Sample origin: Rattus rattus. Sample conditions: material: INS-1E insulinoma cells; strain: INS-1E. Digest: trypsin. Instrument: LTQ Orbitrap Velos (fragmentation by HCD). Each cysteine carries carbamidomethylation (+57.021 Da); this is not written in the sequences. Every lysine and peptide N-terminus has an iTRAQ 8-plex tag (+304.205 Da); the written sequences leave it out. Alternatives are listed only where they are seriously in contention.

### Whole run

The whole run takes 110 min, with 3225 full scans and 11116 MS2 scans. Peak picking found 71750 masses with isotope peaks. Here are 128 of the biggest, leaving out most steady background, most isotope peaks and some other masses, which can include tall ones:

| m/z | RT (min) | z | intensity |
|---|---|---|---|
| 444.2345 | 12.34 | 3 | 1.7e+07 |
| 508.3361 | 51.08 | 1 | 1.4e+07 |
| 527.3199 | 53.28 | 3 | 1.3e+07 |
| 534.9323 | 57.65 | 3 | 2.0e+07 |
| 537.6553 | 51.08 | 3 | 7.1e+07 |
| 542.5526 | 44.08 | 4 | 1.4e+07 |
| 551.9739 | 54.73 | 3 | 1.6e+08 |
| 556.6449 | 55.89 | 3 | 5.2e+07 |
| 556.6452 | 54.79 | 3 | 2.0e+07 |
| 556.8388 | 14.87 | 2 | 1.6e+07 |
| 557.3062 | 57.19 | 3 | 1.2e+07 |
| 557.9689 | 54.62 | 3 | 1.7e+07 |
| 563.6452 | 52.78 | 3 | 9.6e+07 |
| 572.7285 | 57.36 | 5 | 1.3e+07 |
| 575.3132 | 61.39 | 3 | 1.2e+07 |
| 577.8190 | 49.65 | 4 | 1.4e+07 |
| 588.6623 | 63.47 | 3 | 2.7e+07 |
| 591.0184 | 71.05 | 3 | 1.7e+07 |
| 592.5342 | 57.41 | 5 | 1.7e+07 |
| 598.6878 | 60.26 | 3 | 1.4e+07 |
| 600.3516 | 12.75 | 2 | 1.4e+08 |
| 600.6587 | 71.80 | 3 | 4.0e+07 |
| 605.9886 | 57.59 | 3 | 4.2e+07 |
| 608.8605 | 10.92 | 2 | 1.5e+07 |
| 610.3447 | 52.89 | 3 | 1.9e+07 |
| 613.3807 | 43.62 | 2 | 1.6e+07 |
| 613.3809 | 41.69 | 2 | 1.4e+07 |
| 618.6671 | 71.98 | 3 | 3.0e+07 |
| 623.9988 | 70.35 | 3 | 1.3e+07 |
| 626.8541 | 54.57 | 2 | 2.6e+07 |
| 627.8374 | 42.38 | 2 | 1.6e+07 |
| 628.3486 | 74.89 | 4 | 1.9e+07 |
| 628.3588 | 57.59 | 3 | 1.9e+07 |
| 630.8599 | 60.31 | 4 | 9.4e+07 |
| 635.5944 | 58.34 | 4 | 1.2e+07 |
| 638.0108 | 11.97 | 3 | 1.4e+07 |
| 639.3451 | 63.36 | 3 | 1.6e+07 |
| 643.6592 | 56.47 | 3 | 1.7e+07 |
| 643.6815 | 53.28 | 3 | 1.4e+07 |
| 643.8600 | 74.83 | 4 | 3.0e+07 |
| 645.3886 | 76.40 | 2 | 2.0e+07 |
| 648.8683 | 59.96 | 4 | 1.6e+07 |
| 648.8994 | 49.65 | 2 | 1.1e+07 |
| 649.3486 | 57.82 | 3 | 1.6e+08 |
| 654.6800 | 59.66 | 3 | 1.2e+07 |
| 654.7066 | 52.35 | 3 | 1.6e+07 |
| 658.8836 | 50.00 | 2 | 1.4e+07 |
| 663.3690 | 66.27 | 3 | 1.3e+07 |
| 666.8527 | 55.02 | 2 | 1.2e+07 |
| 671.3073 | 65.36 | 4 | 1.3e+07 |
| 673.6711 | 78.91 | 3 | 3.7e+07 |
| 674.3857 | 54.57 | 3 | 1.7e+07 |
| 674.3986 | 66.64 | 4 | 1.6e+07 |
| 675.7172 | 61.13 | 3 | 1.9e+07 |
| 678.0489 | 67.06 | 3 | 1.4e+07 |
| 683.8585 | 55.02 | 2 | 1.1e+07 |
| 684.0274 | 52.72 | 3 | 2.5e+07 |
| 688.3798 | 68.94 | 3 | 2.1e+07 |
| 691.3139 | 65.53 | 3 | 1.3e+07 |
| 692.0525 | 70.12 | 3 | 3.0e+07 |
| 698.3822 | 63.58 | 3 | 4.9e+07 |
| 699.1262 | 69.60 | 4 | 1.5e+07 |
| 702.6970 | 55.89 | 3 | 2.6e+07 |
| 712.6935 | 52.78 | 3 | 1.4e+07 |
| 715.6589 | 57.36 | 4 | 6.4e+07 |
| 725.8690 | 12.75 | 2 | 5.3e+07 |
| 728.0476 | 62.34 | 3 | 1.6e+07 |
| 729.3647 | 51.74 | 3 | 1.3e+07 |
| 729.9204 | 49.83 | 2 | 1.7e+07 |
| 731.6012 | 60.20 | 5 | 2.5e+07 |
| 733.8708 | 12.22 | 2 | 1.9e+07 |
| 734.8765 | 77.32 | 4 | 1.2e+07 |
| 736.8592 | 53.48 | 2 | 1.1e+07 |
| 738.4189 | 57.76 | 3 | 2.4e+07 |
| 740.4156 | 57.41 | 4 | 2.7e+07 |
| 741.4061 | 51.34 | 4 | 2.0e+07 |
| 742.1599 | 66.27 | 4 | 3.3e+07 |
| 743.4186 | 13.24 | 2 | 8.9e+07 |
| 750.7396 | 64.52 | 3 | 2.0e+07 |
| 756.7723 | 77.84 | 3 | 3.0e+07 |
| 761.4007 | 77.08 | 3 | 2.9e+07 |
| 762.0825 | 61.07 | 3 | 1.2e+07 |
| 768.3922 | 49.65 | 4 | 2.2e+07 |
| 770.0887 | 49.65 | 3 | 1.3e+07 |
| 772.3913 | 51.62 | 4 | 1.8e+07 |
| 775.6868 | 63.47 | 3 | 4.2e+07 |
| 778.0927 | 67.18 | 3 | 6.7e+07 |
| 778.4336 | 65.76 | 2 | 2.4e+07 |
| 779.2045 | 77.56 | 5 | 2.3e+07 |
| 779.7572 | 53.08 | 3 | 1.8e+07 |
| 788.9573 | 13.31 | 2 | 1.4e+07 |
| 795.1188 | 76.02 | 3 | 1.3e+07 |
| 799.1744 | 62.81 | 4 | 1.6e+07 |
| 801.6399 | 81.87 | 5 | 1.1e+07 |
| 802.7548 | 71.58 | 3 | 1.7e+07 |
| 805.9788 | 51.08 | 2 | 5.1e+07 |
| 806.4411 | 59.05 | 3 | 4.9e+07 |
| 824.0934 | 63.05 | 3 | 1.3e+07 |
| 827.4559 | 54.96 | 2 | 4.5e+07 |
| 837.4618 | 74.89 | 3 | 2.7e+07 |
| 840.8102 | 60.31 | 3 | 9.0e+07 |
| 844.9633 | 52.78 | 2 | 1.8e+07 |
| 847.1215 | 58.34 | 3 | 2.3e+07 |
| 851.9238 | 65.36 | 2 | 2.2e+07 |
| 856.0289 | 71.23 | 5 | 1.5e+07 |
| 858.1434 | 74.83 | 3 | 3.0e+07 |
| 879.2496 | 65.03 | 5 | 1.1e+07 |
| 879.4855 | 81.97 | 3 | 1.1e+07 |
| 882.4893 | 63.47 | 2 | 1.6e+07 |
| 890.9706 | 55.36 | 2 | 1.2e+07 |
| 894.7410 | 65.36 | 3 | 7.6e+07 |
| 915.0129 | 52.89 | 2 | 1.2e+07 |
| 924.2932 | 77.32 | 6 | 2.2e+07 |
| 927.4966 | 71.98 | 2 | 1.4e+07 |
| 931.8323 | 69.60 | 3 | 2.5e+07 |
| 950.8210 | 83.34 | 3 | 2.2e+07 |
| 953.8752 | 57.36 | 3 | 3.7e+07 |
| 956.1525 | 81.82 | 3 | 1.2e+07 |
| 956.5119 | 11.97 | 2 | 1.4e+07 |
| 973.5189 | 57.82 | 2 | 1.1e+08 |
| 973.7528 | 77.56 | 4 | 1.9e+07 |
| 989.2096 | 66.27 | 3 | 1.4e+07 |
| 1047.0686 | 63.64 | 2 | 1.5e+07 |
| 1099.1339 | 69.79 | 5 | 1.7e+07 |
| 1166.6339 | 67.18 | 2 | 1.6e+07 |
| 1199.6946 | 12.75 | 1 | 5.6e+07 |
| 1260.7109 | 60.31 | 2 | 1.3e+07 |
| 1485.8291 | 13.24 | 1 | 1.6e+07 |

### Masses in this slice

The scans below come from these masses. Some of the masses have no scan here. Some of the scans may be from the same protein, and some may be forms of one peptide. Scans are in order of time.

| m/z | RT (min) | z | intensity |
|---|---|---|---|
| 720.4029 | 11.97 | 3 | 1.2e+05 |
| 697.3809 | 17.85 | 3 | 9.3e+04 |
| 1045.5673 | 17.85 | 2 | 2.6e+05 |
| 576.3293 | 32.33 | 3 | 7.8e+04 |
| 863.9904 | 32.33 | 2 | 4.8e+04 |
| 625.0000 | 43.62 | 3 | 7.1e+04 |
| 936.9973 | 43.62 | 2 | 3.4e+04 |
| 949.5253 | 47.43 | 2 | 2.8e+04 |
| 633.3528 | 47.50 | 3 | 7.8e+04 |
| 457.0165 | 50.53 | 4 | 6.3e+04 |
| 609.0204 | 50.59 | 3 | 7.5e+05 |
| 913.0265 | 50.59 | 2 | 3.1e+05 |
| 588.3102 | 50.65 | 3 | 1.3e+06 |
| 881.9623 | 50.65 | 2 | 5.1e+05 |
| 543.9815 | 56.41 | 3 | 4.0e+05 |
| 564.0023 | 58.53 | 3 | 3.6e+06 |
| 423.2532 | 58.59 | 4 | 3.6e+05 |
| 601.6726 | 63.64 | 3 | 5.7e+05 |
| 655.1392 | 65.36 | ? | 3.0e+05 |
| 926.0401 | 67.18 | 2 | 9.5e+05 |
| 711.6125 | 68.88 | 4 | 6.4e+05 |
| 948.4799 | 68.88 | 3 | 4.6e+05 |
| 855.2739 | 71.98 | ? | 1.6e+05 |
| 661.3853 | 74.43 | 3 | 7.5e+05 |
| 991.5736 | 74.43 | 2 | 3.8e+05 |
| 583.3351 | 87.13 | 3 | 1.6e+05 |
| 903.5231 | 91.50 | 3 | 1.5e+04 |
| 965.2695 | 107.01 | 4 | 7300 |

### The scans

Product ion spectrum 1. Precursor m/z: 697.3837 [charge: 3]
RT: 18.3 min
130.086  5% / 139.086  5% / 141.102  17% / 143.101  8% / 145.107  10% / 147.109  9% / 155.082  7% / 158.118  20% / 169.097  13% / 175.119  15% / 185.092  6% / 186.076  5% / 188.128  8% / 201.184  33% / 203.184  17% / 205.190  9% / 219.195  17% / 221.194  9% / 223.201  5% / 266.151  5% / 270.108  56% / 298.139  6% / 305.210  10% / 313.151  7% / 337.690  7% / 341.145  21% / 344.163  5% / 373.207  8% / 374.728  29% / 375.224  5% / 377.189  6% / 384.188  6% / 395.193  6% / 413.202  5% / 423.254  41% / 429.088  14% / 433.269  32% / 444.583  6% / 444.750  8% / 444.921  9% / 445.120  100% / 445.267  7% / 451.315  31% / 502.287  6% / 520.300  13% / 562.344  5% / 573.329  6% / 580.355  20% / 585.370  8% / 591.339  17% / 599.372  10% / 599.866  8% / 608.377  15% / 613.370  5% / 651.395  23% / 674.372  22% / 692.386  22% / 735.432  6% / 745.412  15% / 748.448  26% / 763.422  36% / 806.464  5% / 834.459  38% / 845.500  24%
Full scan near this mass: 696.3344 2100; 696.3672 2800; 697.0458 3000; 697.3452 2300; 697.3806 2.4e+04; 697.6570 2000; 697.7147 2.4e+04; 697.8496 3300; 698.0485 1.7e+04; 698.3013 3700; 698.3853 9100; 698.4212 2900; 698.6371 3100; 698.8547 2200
Call: QSATAAPGDAAPPAEK
Estimated confidence: 99%
Assigned peaks: 451.315 -> y1 | 580.355 -> y2 | 651.395 -> y3 | 748.448 -> y4 | 374.728 -> y4²⁺ | 845.500 -> y5 | 423.254 -> y5²⁺ | 433.269 -> b1 | 520.300 -> b2 | 591.339 -> b3 | 692.386 -> b4 | 763.422 -> b5 | 834.459 -> b6 | 562.344 -> y2-H2O | 502.287 -> b2-H2O | 573.329 -> b3-H2O | 674.372 -> b4-H2O | 745.412 -> b5-H2O | 735.432 -> a5 | 806.464 -> a6 | 141.102 -> int AP-CO | 155.082 -> int PG | 169.097 -> int AP | 266.151 -> int APP | 270.108 -> int PGD | 298.139 -> int PAE | 341.145 -> int APGD | 395.193 -> int PPAE | 305.210 -> intact tag | 375.224 -> y4²⁺ M+1

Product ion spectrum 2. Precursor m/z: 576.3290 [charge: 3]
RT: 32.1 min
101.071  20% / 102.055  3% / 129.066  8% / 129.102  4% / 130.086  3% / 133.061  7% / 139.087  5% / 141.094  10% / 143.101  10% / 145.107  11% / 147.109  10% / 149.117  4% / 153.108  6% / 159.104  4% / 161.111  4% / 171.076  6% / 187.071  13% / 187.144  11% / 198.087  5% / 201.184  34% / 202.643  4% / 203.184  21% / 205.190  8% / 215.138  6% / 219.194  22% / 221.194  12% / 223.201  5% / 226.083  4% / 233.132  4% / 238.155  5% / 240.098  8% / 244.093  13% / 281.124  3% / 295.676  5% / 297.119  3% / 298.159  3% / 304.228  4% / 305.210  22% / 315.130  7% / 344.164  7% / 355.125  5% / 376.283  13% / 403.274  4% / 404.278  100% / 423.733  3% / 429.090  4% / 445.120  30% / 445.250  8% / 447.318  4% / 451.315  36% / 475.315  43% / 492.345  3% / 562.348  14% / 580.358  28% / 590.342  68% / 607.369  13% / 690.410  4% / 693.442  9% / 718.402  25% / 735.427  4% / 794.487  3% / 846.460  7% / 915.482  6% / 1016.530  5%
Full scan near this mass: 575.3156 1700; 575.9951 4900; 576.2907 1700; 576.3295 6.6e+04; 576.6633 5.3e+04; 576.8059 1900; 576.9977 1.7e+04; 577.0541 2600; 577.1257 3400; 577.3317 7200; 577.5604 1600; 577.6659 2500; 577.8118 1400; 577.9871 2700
Call: VADQQSTLEK
Estimated confidence: 99%
Assigned peaks: 451.315 -> y1 | 580.358 -> y2 | 693.442 -> y3 | 794.487 -> y4 | 404.278 -> b1 | 475.315 -> b2 | 590.342 -> b3 | 718.402 -> b4 | 846.460 -> b5 | 915.482 -> b6-H2O | 1016.530 -> b7-H2O | 376.283 -> a1 | 447.318 -> a2 | 562.348 -> a3 | 690.410 -> a4 | 187.071 -> int AD | 187.144 -> int TL-CO | 215.138 -> int TL | 244.093 -> int DQ | 315.130 -> int ADQ | 101.071 -> imm(Q) | 102.055 -> imm(E) | 305.210 -> intact tag

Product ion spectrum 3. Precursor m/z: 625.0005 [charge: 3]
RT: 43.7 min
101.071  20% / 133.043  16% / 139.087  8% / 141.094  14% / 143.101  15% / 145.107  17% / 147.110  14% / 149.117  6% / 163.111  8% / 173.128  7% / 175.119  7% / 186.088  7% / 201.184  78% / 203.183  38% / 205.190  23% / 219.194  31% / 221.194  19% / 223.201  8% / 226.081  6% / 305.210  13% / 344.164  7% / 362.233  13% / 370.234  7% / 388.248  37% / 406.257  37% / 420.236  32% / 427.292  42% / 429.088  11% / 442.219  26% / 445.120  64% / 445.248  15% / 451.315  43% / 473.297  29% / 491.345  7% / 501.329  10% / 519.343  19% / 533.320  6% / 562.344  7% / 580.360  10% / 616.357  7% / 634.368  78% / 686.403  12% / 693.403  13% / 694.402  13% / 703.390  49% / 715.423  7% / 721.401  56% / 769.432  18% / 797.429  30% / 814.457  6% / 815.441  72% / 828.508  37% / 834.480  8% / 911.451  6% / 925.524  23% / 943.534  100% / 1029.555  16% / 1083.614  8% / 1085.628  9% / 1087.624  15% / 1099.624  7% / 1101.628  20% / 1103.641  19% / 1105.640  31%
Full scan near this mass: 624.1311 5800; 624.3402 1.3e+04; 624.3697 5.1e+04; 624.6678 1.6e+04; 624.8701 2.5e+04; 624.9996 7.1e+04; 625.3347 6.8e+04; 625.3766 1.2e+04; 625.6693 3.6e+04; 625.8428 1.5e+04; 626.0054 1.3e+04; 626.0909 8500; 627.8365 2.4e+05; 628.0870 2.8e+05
Call: TLDSLQGCNEK
Estimated confidence: 99%
Assigned peaks: 451.315 -> y1 | 580.360 -> y2 | 694.402 -> y3 | 911.451 -> y5 | 406.257 -> b1 | 519.343 -> b2 | 634.368 -> b3 | 721.401 -> b4 | 834.480 -> b5 | 562.344 -> y2-H2O | 501.329 -> b2-H2O | 616.357 -> b3-H2O | 703.390 -> b4-H2O | 491.345 -> a2 | 693.403 -> a4 | 101.071 -> imm(Q) | 133.043 -> imm(C(cam)) | 305.210 -> intact tag

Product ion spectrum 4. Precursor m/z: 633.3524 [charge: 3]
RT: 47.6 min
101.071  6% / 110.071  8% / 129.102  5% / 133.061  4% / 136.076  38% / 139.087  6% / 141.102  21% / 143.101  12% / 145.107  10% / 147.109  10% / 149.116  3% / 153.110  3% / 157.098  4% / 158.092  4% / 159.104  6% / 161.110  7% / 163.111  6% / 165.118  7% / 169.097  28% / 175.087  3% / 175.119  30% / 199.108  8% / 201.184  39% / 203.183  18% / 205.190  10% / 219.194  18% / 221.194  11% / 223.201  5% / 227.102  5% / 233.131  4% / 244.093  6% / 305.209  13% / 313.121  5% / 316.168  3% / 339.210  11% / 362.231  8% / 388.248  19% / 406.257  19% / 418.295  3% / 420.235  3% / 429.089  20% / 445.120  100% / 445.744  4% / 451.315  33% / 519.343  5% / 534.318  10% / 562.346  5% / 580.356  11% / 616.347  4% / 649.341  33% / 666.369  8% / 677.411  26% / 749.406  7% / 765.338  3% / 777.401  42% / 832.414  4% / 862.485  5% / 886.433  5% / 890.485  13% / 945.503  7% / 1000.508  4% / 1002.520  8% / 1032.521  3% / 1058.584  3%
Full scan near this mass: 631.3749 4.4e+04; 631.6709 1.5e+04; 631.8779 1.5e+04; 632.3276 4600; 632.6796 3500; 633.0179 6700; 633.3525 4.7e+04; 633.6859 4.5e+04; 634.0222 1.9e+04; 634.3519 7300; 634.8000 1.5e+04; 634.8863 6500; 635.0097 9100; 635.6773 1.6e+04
Call: TQDQLPAYPEK
Estimated confidence: 99%
Assigned peaks: 451.315 -> y1 | 580.356 -> y2 | 677.411 -> y3 | 339.210 -> y3²⁺ | 406.257 -> b1 | 534.318 -> b2 | 649.341 -> b3 | 777.401 -> b4 | 890.485 -> b5 | 1058.584 -> b7 | 562.346 -> y2-H2O | 616.347 -> y8-H2O²⁺ | 749.406 -> a4 | 862.485 -> a5 | 101.071 -> imm(Q) | 136.076 -> imm(Y) | 305.209 -> intact tag

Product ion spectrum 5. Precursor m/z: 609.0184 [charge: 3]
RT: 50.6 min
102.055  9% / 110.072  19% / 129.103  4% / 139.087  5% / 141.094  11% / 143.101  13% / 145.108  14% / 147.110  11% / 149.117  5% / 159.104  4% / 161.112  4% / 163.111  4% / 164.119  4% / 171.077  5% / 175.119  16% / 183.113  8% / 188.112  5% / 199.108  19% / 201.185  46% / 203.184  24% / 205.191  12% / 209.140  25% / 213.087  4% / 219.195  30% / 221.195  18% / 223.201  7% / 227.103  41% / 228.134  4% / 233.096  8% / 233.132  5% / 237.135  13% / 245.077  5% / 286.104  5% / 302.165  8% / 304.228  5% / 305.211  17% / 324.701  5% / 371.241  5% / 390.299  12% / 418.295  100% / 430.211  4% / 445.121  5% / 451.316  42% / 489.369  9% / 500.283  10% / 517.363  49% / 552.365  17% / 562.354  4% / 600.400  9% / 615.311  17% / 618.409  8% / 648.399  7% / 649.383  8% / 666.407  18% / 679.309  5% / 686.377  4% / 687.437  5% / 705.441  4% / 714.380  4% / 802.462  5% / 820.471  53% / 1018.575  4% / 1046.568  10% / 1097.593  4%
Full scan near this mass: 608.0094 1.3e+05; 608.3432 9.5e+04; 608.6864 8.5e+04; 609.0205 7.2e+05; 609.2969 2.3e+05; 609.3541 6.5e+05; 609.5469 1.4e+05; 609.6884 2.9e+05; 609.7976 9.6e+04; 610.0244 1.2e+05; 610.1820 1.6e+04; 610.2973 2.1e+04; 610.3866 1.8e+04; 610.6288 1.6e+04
Call: LVTSDPEINTK
Estimated confidence: 99%
Assigned peaks: 451.316 -> y1 | 552.365 -> y2 | 666.407 -> y3 | 418.295 -> b1 | 517.363 -> b2 | 618.409 -> b3 | 705.441 -> b4 | 820.471 -> b5 | 1046.568 -> b7 | 648.399 -> y3-H2O | 649.383 -> y3-NH3 | 324.701 -> y3-H2O²⁺ | 600.400 -> b3-H2O | 687.437 -> b4-H2O | 802.462 -> b5-H2O | 390.299 -> a1 | 489.369 -> a2 | 1018.575 -> a7 | 199.108 -> int PE-CO | 213.087 -> int DP | 227.103 -> int PE | 228.134 -> int IN | 102.055 -> imm(E) | 305.211 -> intact tag

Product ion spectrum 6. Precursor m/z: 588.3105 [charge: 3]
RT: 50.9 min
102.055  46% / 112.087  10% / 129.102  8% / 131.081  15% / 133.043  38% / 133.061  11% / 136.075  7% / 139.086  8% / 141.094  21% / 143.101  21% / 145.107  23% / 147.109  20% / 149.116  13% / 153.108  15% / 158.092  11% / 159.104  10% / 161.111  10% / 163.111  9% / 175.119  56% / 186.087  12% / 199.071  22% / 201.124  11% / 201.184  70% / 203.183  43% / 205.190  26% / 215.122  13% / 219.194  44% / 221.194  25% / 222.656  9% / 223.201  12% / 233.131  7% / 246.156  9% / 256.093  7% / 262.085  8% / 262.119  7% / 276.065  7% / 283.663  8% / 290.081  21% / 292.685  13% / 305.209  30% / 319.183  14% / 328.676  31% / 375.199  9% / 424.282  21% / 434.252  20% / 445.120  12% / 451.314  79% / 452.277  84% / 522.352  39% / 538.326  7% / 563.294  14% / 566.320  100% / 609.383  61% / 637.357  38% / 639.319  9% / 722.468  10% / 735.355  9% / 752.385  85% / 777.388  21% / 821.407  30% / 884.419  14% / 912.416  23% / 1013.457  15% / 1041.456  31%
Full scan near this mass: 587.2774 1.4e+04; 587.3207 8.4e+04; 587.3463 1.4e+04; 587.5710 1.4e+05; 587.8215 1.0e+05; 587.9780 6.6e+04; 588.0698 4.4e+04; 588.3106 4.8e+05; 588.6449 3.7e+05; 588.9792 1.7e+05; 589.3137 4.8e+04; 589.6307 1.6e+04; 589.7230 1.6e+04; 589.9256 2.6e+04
Call: FNADCELSAK
Estimated confidence: 99%
Assigned peaks: 451.314 -> y1 | 522.352 -> y2 | 609.383 -> y3 | 722.468 -> y4 | 452.277 -> b1 | 566.320 -> b2 | 637.357 -> b3 | 752.385 -> b4 | 912.416 -> b5 | 1041.456 -> b6 | 735.355 -> b4-NH3 | 424.282 -> a1 | 538.326 -> a2 | 884.419 -> a5 | 1013.457 -> a6 | 158.092 -> int NA-CO | 186.087 -> int NA | 201.124 -> int LS | 262.085 -> int CE-CO | 276.065 -> int DC | 290.081 -> int CE | 102.055 -> imm(E) | 133.043 -> imm(C(cam)) | 305.209 -> intact tag

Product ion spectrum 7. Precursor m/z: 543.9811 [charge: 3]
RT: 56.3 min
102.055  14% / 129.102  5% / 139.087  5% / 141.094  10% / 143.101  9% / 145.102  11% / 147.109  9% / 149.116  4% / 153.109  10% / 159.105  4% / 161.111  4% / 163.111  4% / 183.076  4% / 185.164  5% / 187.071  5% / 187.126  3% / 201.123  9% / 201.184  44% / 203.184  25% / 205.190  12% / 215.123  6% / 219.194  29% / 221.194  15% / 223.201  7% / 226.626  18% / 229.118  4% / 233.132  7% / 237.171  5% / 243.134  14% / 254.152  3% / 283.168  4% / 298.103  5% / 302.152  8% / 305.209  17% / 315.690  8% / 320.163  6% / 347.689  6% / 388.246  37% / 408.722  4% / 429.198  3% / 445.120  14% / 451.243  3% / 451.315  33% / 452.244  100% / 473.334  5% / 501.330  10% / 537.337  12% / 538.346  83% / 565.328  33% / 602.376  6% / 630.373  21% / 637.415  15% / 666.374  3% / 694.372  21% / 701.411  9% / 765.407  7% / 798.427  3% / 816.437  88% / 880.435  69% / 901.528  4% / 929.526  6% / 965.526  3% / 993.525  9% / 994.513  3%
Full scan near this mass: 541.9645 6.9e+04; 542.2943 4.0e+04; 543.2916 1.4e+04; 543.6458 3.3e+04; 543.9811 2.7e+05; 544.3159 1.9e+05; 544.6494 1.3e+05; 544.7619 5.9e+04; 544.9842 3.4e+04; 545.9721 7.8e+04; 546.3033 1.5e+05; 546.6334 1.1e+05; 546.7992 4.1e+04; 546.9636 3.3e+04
Call: M[+15.9949]LEADLVSK
Estimated confidence: 99%
Assigned peaks: 451.315 -> y1 | 538.346 -> y2 | 637.415 -> y3 | 452.244 -> b1 | 565.328 -> b2 | 694.372 -> b3 | 765.407 -> b4 | 880.435 -> b5 | 993.525 -> b6 | 501.330 -> b2-CH4SO | 630.373 -> b3-CH4SO | 701.411 -> b4-CH4SO | 816.437 -> b5-CH4SO | 929.526 -> b6-CH4SO | 537.337 -> a2 | 666.374 -> a3 | 965.526 -> a6 | 429.198 -> int LEAD | 102.055 -> imm(E) | 305.209 -> intact tag | 994.513 -> b6 M+1

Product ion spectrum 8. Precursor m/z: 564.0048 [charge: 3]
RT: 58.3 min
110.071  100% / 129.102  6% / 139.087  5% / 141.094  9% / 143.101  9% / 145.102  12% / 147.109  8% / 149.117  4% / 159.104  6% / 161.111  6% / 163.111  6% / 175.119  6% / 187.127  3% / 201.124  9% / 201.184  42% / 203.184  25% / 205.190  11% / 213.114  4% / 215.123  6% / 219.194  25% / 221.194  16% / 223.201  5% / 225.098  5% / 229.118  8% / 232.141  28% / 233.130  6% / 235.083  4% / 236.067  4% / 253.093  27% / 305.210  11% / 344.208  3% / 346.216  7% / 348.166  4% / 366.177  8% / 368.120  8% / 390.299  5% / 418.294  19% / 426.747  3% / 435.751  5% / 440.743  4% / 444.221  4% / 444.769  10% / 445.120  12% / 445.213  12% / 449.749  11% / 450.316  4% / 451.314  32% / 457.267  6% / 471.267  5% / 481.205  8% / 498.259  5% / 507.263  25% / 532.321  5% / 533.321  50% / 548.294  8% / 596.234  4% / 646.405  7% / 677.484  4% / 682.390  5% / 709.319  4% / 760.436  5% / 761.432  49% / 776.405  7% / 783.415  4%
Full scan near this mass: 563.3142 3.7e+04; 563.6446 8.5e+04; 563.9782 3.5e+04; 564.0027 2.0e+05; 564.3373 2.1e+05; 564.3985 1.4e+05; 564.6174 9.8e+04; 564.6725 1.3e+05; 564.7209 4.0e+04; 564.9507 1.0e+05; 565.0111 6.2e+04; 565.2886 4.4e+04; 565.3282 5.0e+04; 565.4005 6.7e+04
Call: IDLDHDLIK
Estimated confidence: 99%
Assigned peaks: 451.314 -> y1 | 677.484 -> y3 | 418.294 -> b1 | 533.321 -> b2 | 646.405 -> b3 | 761.432 -> b4 | 449.749 -> b5²⁺ | 507.263 -> b6²⁺ | 440.743 -> b5-H2O²⁺ | 498.259 -> b6-H2O²⁺ | 390.299 -> a1 | 201.124 -> int DL-CO | 225.098 -> int DH-CO | 229.118 -> int DL | 253.093 -> int DH | 366.177 -> int LDH | 368.120 -> int DHD | 481.205 -> int DLDH | 110.071 -> imm(H) | 305.210 -> intact tag

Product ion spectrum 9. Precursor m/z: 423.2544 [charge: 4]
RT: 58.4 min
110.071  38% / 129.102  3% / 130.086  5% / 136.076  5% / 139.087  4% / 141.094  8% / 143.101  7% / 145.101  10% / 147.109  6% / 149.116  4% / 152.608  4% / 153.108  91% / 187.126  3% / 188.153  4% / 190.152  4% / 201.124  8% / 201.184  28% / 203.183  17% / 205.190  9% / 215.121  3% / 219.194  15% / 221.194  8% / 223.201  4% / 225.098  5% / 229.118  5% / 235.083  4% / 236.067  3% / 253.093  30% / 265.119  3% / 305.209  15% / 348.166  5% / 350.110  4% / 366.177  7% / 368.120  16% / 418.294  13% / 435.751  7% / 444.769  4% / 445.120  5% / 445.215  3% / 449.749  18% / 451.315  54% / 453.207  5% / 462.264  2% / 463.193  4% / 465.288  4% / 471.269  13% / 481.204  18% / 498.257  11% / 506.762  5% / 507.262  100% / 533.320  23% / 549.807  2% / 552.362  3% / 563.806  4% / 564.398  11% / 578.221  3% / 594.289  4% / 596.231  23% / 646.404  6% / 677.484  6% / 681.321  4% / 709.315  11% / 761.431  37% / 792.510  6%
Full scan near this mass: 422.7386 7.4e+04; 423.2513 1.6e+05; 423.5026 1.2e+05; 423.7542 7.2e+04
The same neutral mass as scan 8, in a different charge state and at about the same time. Recurring here: that scan's b1, b2, b3, b4, b5²⁺, b6²⁺, y1 and y3.
Call: IDLDHDLIK
Estimated confidence: 99%
Assigned peaks: 451.315 -> y1 | 564.398 -> y2 | 677.484 -> y3 | 792.510 -> y4 | 465.288 -> y5²⁺ | 418.294 -> b1 | 533.320 -> b2 | 646.404 -> b3 | 761.431 -> b4 | 449.749 -> b5²⁺ | 507.262 -> b6²⁺ | 563.806 -> b7²⁺ | 498.257 -> b6-H2O²⁺ | 201.124 -> int DL-CO | 225.098 -> int DH-CO | 229.118 -> int DL | 253.093 -> int DH | 366.177 -> int LDH | 368.120 -> int DHD | 481.204 -> int DLDH | 110.071 -> imm(H) | 305.209 -> intact tag

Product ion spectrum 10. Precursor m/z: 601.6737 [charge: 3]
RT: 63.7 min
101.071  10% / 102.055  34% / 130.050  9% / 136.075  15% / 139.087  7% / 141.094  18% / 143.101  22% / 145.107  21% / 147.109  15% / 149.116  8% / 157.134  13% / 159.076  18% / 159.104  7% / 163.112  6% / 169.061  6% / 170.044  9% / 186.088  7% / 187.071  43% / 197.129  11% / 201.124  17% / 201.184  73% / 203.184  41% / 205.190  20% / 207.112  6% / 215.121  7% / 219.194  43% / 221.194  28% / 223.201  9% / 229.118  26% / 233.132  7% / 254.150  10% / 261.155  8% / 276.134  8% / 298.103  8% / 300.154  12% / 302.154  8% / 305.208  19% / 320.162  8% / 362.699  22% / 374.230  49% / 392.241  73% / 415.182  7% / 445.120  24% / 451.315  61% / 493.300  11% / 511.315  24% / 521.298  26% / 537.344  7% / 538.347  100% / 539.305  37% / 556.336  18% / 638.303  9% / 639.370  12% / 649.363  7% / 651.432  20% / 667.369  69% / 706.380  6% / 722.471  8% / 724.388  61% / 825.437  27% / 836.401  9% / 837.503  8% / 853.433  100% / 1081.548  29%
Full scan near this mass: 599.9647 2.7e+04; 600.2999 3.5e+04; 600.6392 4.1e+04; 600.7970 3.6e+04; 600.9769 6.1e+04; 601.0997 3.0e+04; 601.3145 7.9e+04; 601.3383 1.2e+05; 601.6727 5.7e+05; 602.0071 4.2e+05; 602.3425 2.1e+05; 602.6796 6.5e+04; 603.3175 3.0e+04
Call: SFQGEIDALSK
Estimated confidence: 99%
Assigned peaks: 451.315 -> y1 | 538.347 -> y2 | 651.432 -> y3 | 722.471 -> y4 | 837.503 -> y5 | 706.380 -> y10²⁺ | 392.241 -> b1 | 539.305 -> b2 | 667.369 -> b3 | 724.388 -> b4 | 853.433 -> b5 | 1081.548 -> b7 | 521.298 -> b2-H2O | 649.363 -> b3-H2O | 836.401 -> b5-NH3 | 511.315 -> a2 | 639.370 -> a3 | 825.437 -> a5 | 159.076 -> int GE-CO | 169.061 -> int GE-H2O | 186.088 -> int QG | 187.071 -> int GE | 201.124 -> int LS | 229.118 -> int ID | 276.134 -> int FQ | 300.154 -> int GEI | 415.182 -> int GEID | 101.071 -> imm(Q) | 102.055 -> imm(E) | 305.208 -> intact tag

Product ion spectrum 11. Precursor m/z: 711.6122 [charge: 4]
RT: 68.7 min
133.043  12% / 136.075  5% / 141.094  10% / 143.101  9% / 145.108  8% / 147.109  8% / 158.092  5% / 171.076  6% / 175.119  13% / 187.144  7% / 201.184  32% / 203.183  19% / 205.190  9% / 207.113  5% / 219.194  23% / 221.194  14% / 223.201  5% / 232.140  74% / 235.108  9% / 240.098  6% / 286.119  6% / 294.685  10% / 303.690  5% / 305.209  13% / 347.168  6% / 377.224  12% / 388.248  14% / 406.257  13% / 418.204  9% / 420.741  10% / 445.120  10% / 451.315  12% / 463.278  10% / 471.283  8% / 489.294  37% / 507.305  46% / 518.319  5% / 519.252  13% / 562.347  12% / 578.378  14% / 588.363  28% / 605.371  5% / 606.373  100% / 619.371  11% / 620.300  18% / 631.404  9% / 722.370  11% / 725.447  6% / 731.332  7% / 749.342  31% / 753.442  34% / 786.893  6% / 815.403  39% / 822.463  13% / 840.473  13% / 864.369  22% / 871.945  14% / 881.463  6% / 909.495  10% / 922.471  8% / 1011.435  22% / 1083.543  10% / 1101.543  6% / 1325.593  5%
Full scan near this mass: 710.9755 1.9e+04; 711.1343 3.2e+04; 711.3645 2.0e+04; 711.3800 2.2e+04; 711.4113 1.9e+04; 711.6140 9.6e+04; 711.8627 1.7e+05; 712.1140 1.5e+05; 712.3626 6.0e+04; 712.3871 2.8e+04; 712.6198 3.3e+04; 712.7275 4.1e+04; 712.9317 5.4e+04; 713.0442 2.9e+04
Call: TTVFSCTLGEKFDETTADGR
Estimated confidence: 99%
Assigned peaks: 175.119 -> y1 | 232.140 -> y2 | 347.168 -> y3 | 418.204 -> y4 | 519.252 -> y5 | 620.300 -> y6 | 749.342 -> y7 | 864.369 -> y8 | 1011.435 -> y9 | 722.370 -> y10²⁺ | 786.893 -> y11²⁺ | 815.403 -> y12²⁺ | 871.945 -> y13²⁺ | 922.471 -> y14²⁺ | 406.257 -> b1 | 507.305 -> b2 | 606.373 -> b3 | 753.442 -> b4 | 840.473 -> b5 | 1101.543 -> b7 | 158.092 -> y1-NH3 | 731.332 -> y7-H2O | 489.294 -> b2-H2O | 588.363 -> b3-H2O | 822.463 -> b5-H2O | 1083.543 -> b7-H2O | 578.378 -> a3 | 725.447 -> a4 | 207.113 -> int FS-CO | 235.108 -> int FS | 562.347 -> int EK | 619.371 -> int GEK | 133.043 -> imm(C(cam)) | 305.209 -> intact tag

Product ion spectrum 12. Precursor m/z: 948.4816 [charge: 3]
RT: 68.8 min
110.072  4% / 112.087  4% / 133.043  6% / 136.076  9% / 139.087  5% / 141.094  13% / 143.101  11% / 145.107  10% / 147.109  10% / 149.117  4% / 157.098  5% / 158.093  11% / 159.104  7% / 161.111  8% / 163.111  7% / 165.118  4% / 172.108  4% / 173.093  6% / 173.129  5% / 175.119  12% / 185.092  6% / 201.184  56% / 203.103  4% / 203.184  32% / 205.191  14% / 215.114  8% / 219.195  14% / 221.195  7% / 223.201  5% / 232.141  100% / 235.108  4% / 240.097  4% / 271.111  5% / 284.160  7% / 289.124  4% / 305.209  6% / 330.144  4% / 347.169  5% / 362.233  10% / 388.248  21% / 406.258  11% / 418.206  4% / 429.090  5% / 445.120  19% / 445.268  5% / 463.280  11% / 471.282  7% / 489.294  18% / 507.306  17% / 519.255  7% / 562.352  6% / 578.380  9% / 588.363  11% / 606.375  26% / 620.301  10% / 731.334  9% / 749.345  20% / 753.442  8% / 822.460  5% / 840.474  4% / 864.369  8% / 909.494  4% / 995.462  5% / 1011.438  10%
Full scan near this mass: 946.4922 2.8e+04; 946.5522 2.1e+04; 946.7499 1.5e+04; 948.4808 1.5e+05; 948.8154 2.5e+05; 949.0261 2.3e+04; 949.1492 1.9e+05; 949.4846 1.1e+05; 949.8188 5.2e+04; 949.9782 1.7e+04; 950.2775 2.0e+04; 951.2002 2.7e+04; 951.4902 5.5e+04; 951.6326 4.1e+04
Same neutral mass as scan 11, in a different charge state and at about the same time. Shared peaks include that scan's y2, y3, y4, y5, y6, y7, y8 and y9.
Call: TTVFSCTLGEKFDETTADGR
Estimated confidence: 99%
Assigned peaks: 175.119 -> y1 | 232.141 -> y2 | 347.169 -> y3 | 418.206 -> y4 | 519.255 -> y5 | 620.301 -> y6 | 749.345 -> y7 | 864.369 -> y8 | 1011.438 -> y9 | 406.258 -> b1 | 507.306 -> b2 | 606.375 -> b3 | 753.442 -> b4 | 840.474 -> b5 | 158.093 -> y1-NH3 | 215.114 -> y2-NH3 | 330.144 -> y3-NH3 | 731.334 -> y7-H2O | 489.294 -> b2-H2O | 588.363 -> b3-H2O | 822.460 -> b5-H2O | 578.380 -> a3 | 173.093 -> int TA | 185.092 -> int TT-H2O | 203.103 -> int TT | 235.108 -> int FS | 562.352 -> int EK | 112.087 -> imm(R-NH3) | 133.043 -> imm(C(cam)) | 305.209 -> intact tag

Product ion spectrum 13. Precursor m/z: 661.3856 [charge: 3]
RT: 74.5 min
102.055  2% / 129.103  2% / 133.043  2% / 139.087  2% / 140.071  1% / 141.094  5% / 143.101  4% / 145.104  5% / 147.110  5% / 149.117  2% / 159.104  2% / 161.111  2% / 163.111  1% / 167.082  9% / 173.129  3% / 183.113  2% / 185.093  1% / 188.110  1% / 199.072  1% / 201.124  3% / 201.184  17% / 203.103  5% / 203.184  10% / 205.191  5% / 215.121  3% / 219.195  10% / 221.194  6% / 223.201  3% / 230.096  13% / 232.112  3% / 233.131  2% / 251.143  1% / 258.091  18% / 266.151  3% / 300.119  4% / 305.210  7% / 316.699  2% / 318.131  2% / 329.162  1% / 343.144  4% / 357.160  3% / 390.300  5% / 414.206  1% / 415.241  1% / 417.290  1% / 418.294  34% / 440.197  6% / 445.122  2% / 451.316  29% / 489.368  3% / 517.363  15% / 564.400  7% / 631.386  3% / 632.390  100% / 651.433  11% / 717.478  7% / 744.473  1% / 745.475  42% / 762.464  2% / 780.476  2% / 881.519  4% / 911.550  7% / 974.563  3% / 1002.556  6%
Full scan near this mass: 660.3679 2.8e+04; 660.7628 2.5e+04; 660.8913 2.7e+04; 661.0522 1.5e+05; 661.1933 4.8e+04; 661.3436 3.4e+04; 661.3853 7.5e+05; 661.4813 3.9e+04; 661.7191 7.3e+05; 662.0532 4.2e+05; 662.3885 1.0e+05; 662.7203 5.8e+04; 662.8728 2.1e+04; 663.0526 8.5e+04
Call: LVDLPCVTESLK
Estimated confidence: 99%
Assigned peaks: 451.316 -> y1 | 564.400 -> y2 | 651.433 -> y3 | 780.476 -> y4 | 881.519 -> y5 | 418.294 -> b1 | 517.363 -> b2 | 632.390 -> b3 | 745.475 -> b4 | 1002.556 -> b6 | 762.464 -> y4-H2O | 390.300 -> a1 | 489.368 -> a2 | 717.478 -> a4 | 974.563 -> a6 | 173.129 -> int VT-CO | 183.113 -> int VT-H2O | 201.124 -> int VT | 230.096 -> int PC-CO | 258.091 -> int PC | 300.119 -> int TES-H2O | 318.131 -> int TES | 357.160 -> int PCV | 102.055 -> imm(E) | 133.043 -> imm(C(cam)) | 305.210 -> intact tag

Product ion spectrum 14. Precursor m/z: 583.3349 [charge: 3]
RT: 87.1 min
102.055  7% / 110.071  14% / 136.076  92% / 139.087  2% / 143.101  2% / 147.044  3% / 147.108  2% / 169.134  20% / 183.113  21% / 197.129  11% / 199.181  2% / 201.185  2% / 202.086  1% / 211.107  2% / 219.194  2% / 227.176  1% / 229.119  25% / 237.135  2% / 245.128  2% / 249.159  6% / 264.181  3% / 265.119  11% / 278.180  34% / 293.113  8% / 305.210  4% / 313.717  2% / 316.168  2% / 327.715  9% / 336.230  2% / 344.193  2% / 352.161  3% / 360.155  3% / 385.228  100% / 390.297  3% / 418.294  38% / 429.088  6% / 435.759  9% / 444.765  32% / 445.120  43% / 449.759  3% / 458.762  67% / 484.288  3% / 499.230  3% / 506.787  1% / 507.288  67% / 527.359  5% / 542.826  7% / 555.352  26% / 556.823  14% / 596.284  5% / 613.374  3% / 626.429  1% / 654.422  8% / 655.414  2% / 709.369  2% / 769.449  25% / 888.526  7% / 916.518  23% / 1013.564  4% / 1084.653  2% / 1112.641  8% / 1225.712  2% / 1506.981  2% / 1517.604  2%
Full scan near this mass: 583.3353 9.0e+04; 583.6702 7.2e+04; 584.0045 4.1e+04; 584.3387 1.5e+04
Call: IHVDFPVILYEV
Estimated confidence: 99%
Assigned peaks: 418.294 -> b1 | 555.352 -> b2 | 278.180 -> b2²⁺ | 654.422 -> b3 | 327.715 -> b3²⁺ | 769.449 -> b4 | 385.228 -> b4²⁺ | 916.518 -> b5 | 458.762 -> b5²⁺ | 1013.564 -> b6 | 507.288 -> b6²⁺ | 1112.641 -> b7 | 556.823 -> b7²⁺ | 1225.712 -> b8 | 229.119 -> y2-H2O | 449.759 -> b5-H2O²⁺ | 390.297 -> a1 | 527.359 -> a2 | 626.429 -> a3 | 888.526 -> a5 | 1084.653 -> a7 | 169.134 -> int PV-CO | 197.129 -> int PV | 199.181 -> int IL-CO | 227.176 -> int IL | 237.135 -> int HV | 245.128 -> int FP | 265.119 -> int YE-CO | 293.113 -> int YE | 344.193 -> int FPV | 352.161 -> int HVD | 360.155 -> int DFP | 499.230 -> int HVDF | 102.055 -> imm(E) | 110.071 -> imm(H) | 136.076 -> imm(Y) | 305.210 -> intact tag | 655.414 -> b3 M+1

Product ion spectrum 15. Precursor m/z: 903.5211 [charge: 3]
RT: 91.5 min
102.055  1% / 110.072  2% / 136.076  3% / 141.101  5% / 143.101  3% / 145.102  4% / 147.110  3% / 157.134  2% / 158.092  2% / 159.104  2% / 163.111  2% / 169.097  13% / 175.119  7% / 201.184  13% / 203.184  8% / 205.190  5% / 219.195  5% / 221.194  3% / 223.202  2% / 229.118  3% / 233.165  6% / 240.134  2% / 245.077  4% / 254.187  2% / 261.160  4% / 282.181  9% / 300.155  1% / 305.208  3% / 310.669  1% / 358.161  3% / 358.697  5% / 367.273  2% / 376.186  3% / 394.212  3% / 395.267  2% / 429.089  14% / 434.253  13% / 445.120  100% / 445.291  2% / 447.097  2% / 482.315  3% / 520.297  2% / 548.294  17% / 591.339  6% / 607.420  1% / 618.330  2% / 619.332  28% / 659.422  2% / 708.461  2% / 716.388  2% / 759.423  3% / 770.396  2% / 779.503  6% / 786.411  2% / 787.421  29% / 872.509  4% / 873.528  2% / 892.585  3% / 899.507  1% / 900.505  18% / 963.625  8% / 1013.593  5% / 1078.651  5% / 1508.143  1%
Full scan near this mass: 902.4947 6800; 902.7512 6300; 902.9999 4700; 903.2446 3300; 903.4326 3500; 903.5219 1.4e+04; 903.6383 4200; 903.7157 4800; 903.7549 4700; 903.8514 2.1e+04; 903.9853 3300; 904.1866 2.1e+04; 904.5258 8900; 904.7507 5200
Call: ENAPAIIFIDEIDAIATKR
Estimated confidence: 99%
Assigned peaks: 175.119 -> y1 | 607.420 -> y2 | 708.461 -> y3 | 779.503 -> y4 | 892.585 -> y5 | 963.625 -> y6 | 482.315 -> y6²⁺ | 1078.651 -> y7 | 434.253 -> b1 | 548.294 -> b2 | 619.332 -> b3 | 716.388 -> b4 | 787.421 -> b5 | 900.505 -> b6 | 1013.593 -> b7 | 158.092 -> y1-NH3 | 770.396 -> b5-NH3 | 520.297 -> a2 | 591.339 -> a3 | 759.423 -> a5 | 872.509 -> a6 | 240.134 -> int APA | 282.181 -> int PAI | 300.155 -> int IDA | 358.161 -> int IDE | 376.186 -> int FID | 395.267 -> int PAII | 102.055 -> imm(E) | 305.208 -> intact tag

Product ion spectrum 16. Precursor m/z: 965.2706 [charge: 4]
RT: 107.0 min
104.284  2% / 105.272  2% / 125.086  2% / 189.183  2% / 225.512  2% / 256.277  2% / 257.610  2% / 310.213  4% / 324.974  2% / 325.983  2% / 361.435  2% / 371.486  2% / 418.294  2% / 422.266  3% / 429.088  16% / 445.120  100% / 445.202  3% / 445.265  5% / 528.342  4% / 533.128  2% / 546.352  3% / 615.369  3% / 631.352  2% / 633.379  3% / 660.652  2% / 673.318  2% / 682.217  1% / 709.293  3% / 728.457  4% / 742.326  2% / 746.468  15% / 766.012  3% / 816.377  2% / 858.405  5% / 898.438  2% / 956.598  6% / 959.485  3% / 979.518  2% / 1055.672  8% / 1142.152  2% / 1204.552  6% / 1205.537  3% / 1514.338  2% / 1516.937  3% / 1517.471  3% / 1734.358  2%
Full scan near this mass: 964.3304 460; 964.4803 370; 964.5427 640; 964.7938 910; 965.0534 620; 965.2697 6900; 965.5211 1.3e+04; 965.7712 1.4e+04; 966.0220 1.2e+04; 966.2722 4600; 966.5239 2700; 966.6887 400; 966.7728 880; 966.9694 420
Call: IQSIPLVIGQFLEAVDQNTAIVGSTTGSNYYVR
Estimated confidence: 90%
Assigned peaks: 858.405 -> y7 | 1204.552 -> y11 | 418.294 -> b1 | 546.352 -> b2 | 633.379 -> b3 | 746.468 -> b4 | 956.598 -> b6 | 1055.672 -> b7 | 528.342 -> b2-H2O | 615.369 -> b3-H2O | 728.457 -> b4-H2O | 310.213 -> int PLV | 1205.537 -> y11 M+1

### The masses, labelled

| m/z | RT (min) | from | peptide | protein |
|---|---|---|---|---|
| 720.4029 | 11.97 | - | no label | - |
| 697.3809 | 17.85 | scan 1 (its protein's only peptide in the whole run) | QSATAAPGDAAPPAEK | Ppp1r10 (rests on one peptide) |
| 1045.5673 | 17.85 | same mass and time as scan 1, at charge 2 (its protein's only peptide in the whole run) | QSATAAPGDAAPPAEK | Ppp1r10 (rests on one peptide) |
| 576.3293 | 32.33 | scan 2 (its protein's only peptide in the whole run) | VADQQSTLEK | Dgcr6 (rests on one peptide) |
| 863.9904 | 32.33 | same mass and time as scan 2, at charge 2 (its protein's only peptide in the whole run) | VADQQSTLEK | Dgcr6 (rests on one peptide) |
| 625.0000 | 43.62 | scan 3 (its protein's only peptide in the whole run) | TLDSLQGCNEK | Astn1 (rests on one peptide) |
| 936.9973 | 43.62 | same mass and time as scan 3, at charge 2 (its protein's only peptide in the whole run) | TLDSLQGCNEK | Astn1 (rests on one peptide) |
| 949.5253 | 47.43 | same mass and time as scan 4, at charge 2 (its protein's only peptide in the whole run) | TQDQLPAYPEK | Trappc8 (rests on one peptide) |
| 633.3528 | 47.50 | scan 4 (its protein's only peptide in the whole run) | TQDQLPAYPEK | Trappc8 (rests on one peptide) |
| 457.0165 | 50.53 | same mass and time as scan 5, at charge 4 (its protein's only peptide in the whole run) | LVTSDPEINTK | Nudc (rests on one peptide) |
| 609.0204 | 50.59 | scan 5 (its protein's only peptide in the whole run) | LVTSDPEINTK | Nudc (rests on one peptide) |
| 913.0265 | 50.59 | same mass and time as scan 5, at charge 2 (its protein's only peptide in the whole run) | LVTSDPEINTK | Nudc (rests on one peptide) |
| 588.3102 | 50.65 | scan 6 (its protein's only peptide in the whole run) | FNADCELSAK | Mtx3 (rests on one peptide) |
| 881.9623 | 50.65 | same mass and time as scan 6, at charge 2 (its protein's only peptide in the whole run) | FNADCELSAK | Mtx3 (rests on one peptide) |
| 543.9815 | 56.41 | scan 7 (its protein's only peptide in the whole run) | M[+15.9949]LEADLVSK | Tdrd7 (rests on one peptide) |
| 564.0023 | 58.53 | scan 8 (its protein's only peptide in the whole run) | IDLDHDLIK | Trim25 (rests on one peptide) |
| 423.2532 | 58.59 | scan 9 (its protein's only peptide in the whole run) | IDLDHDLIK | Trim25 (rests on one peptide) |
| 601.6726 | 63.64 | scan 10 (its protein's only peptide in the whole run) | SFQGEIDALSK | Cux1 (rests on one peptide) |
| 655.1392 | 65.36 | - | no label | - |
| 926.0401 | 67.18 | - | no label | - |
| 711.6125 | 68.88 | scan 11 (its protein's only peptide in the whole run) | TTVFSCTLGEKFDETTADGR | Fabp5 (rests on one peptide) |
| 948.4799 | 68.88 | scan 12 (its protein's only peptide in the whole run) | TTVFSCTLGEKFDETTADGR | Fabp5 (rests on one peptide) |
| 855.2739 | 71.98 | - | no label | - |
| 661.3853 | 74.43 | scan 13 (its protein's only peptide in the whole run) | LVDLPCVTESLK | Taf7 (rests on one peptide) |
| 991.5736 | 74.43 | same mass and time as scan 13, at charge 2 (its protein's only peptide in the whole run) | LVDLPCVTESLK | Taf7 (rests on one peptide) |
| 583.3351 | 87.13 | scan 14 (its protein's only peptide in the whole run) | IHVDFPVILYEV | Tusc2 (rests on one peptide) |
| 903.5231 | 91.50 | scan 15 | ENAPAIIFIDEIDAIATKR | Psmc4 |
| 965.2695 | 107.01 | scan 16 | IQSIPLVIGQFLEAVDQNTAIVGSTTGSNYYVR | Psmc4 |

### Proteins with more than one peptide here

- Scans 15 and 16: 2 peptides of 26S proteasome regulatory subunit 6B (Psmc4, Q63570, Rattus norvegicus). These scans cover residues 82-114 and 256-274 of its 418 residues.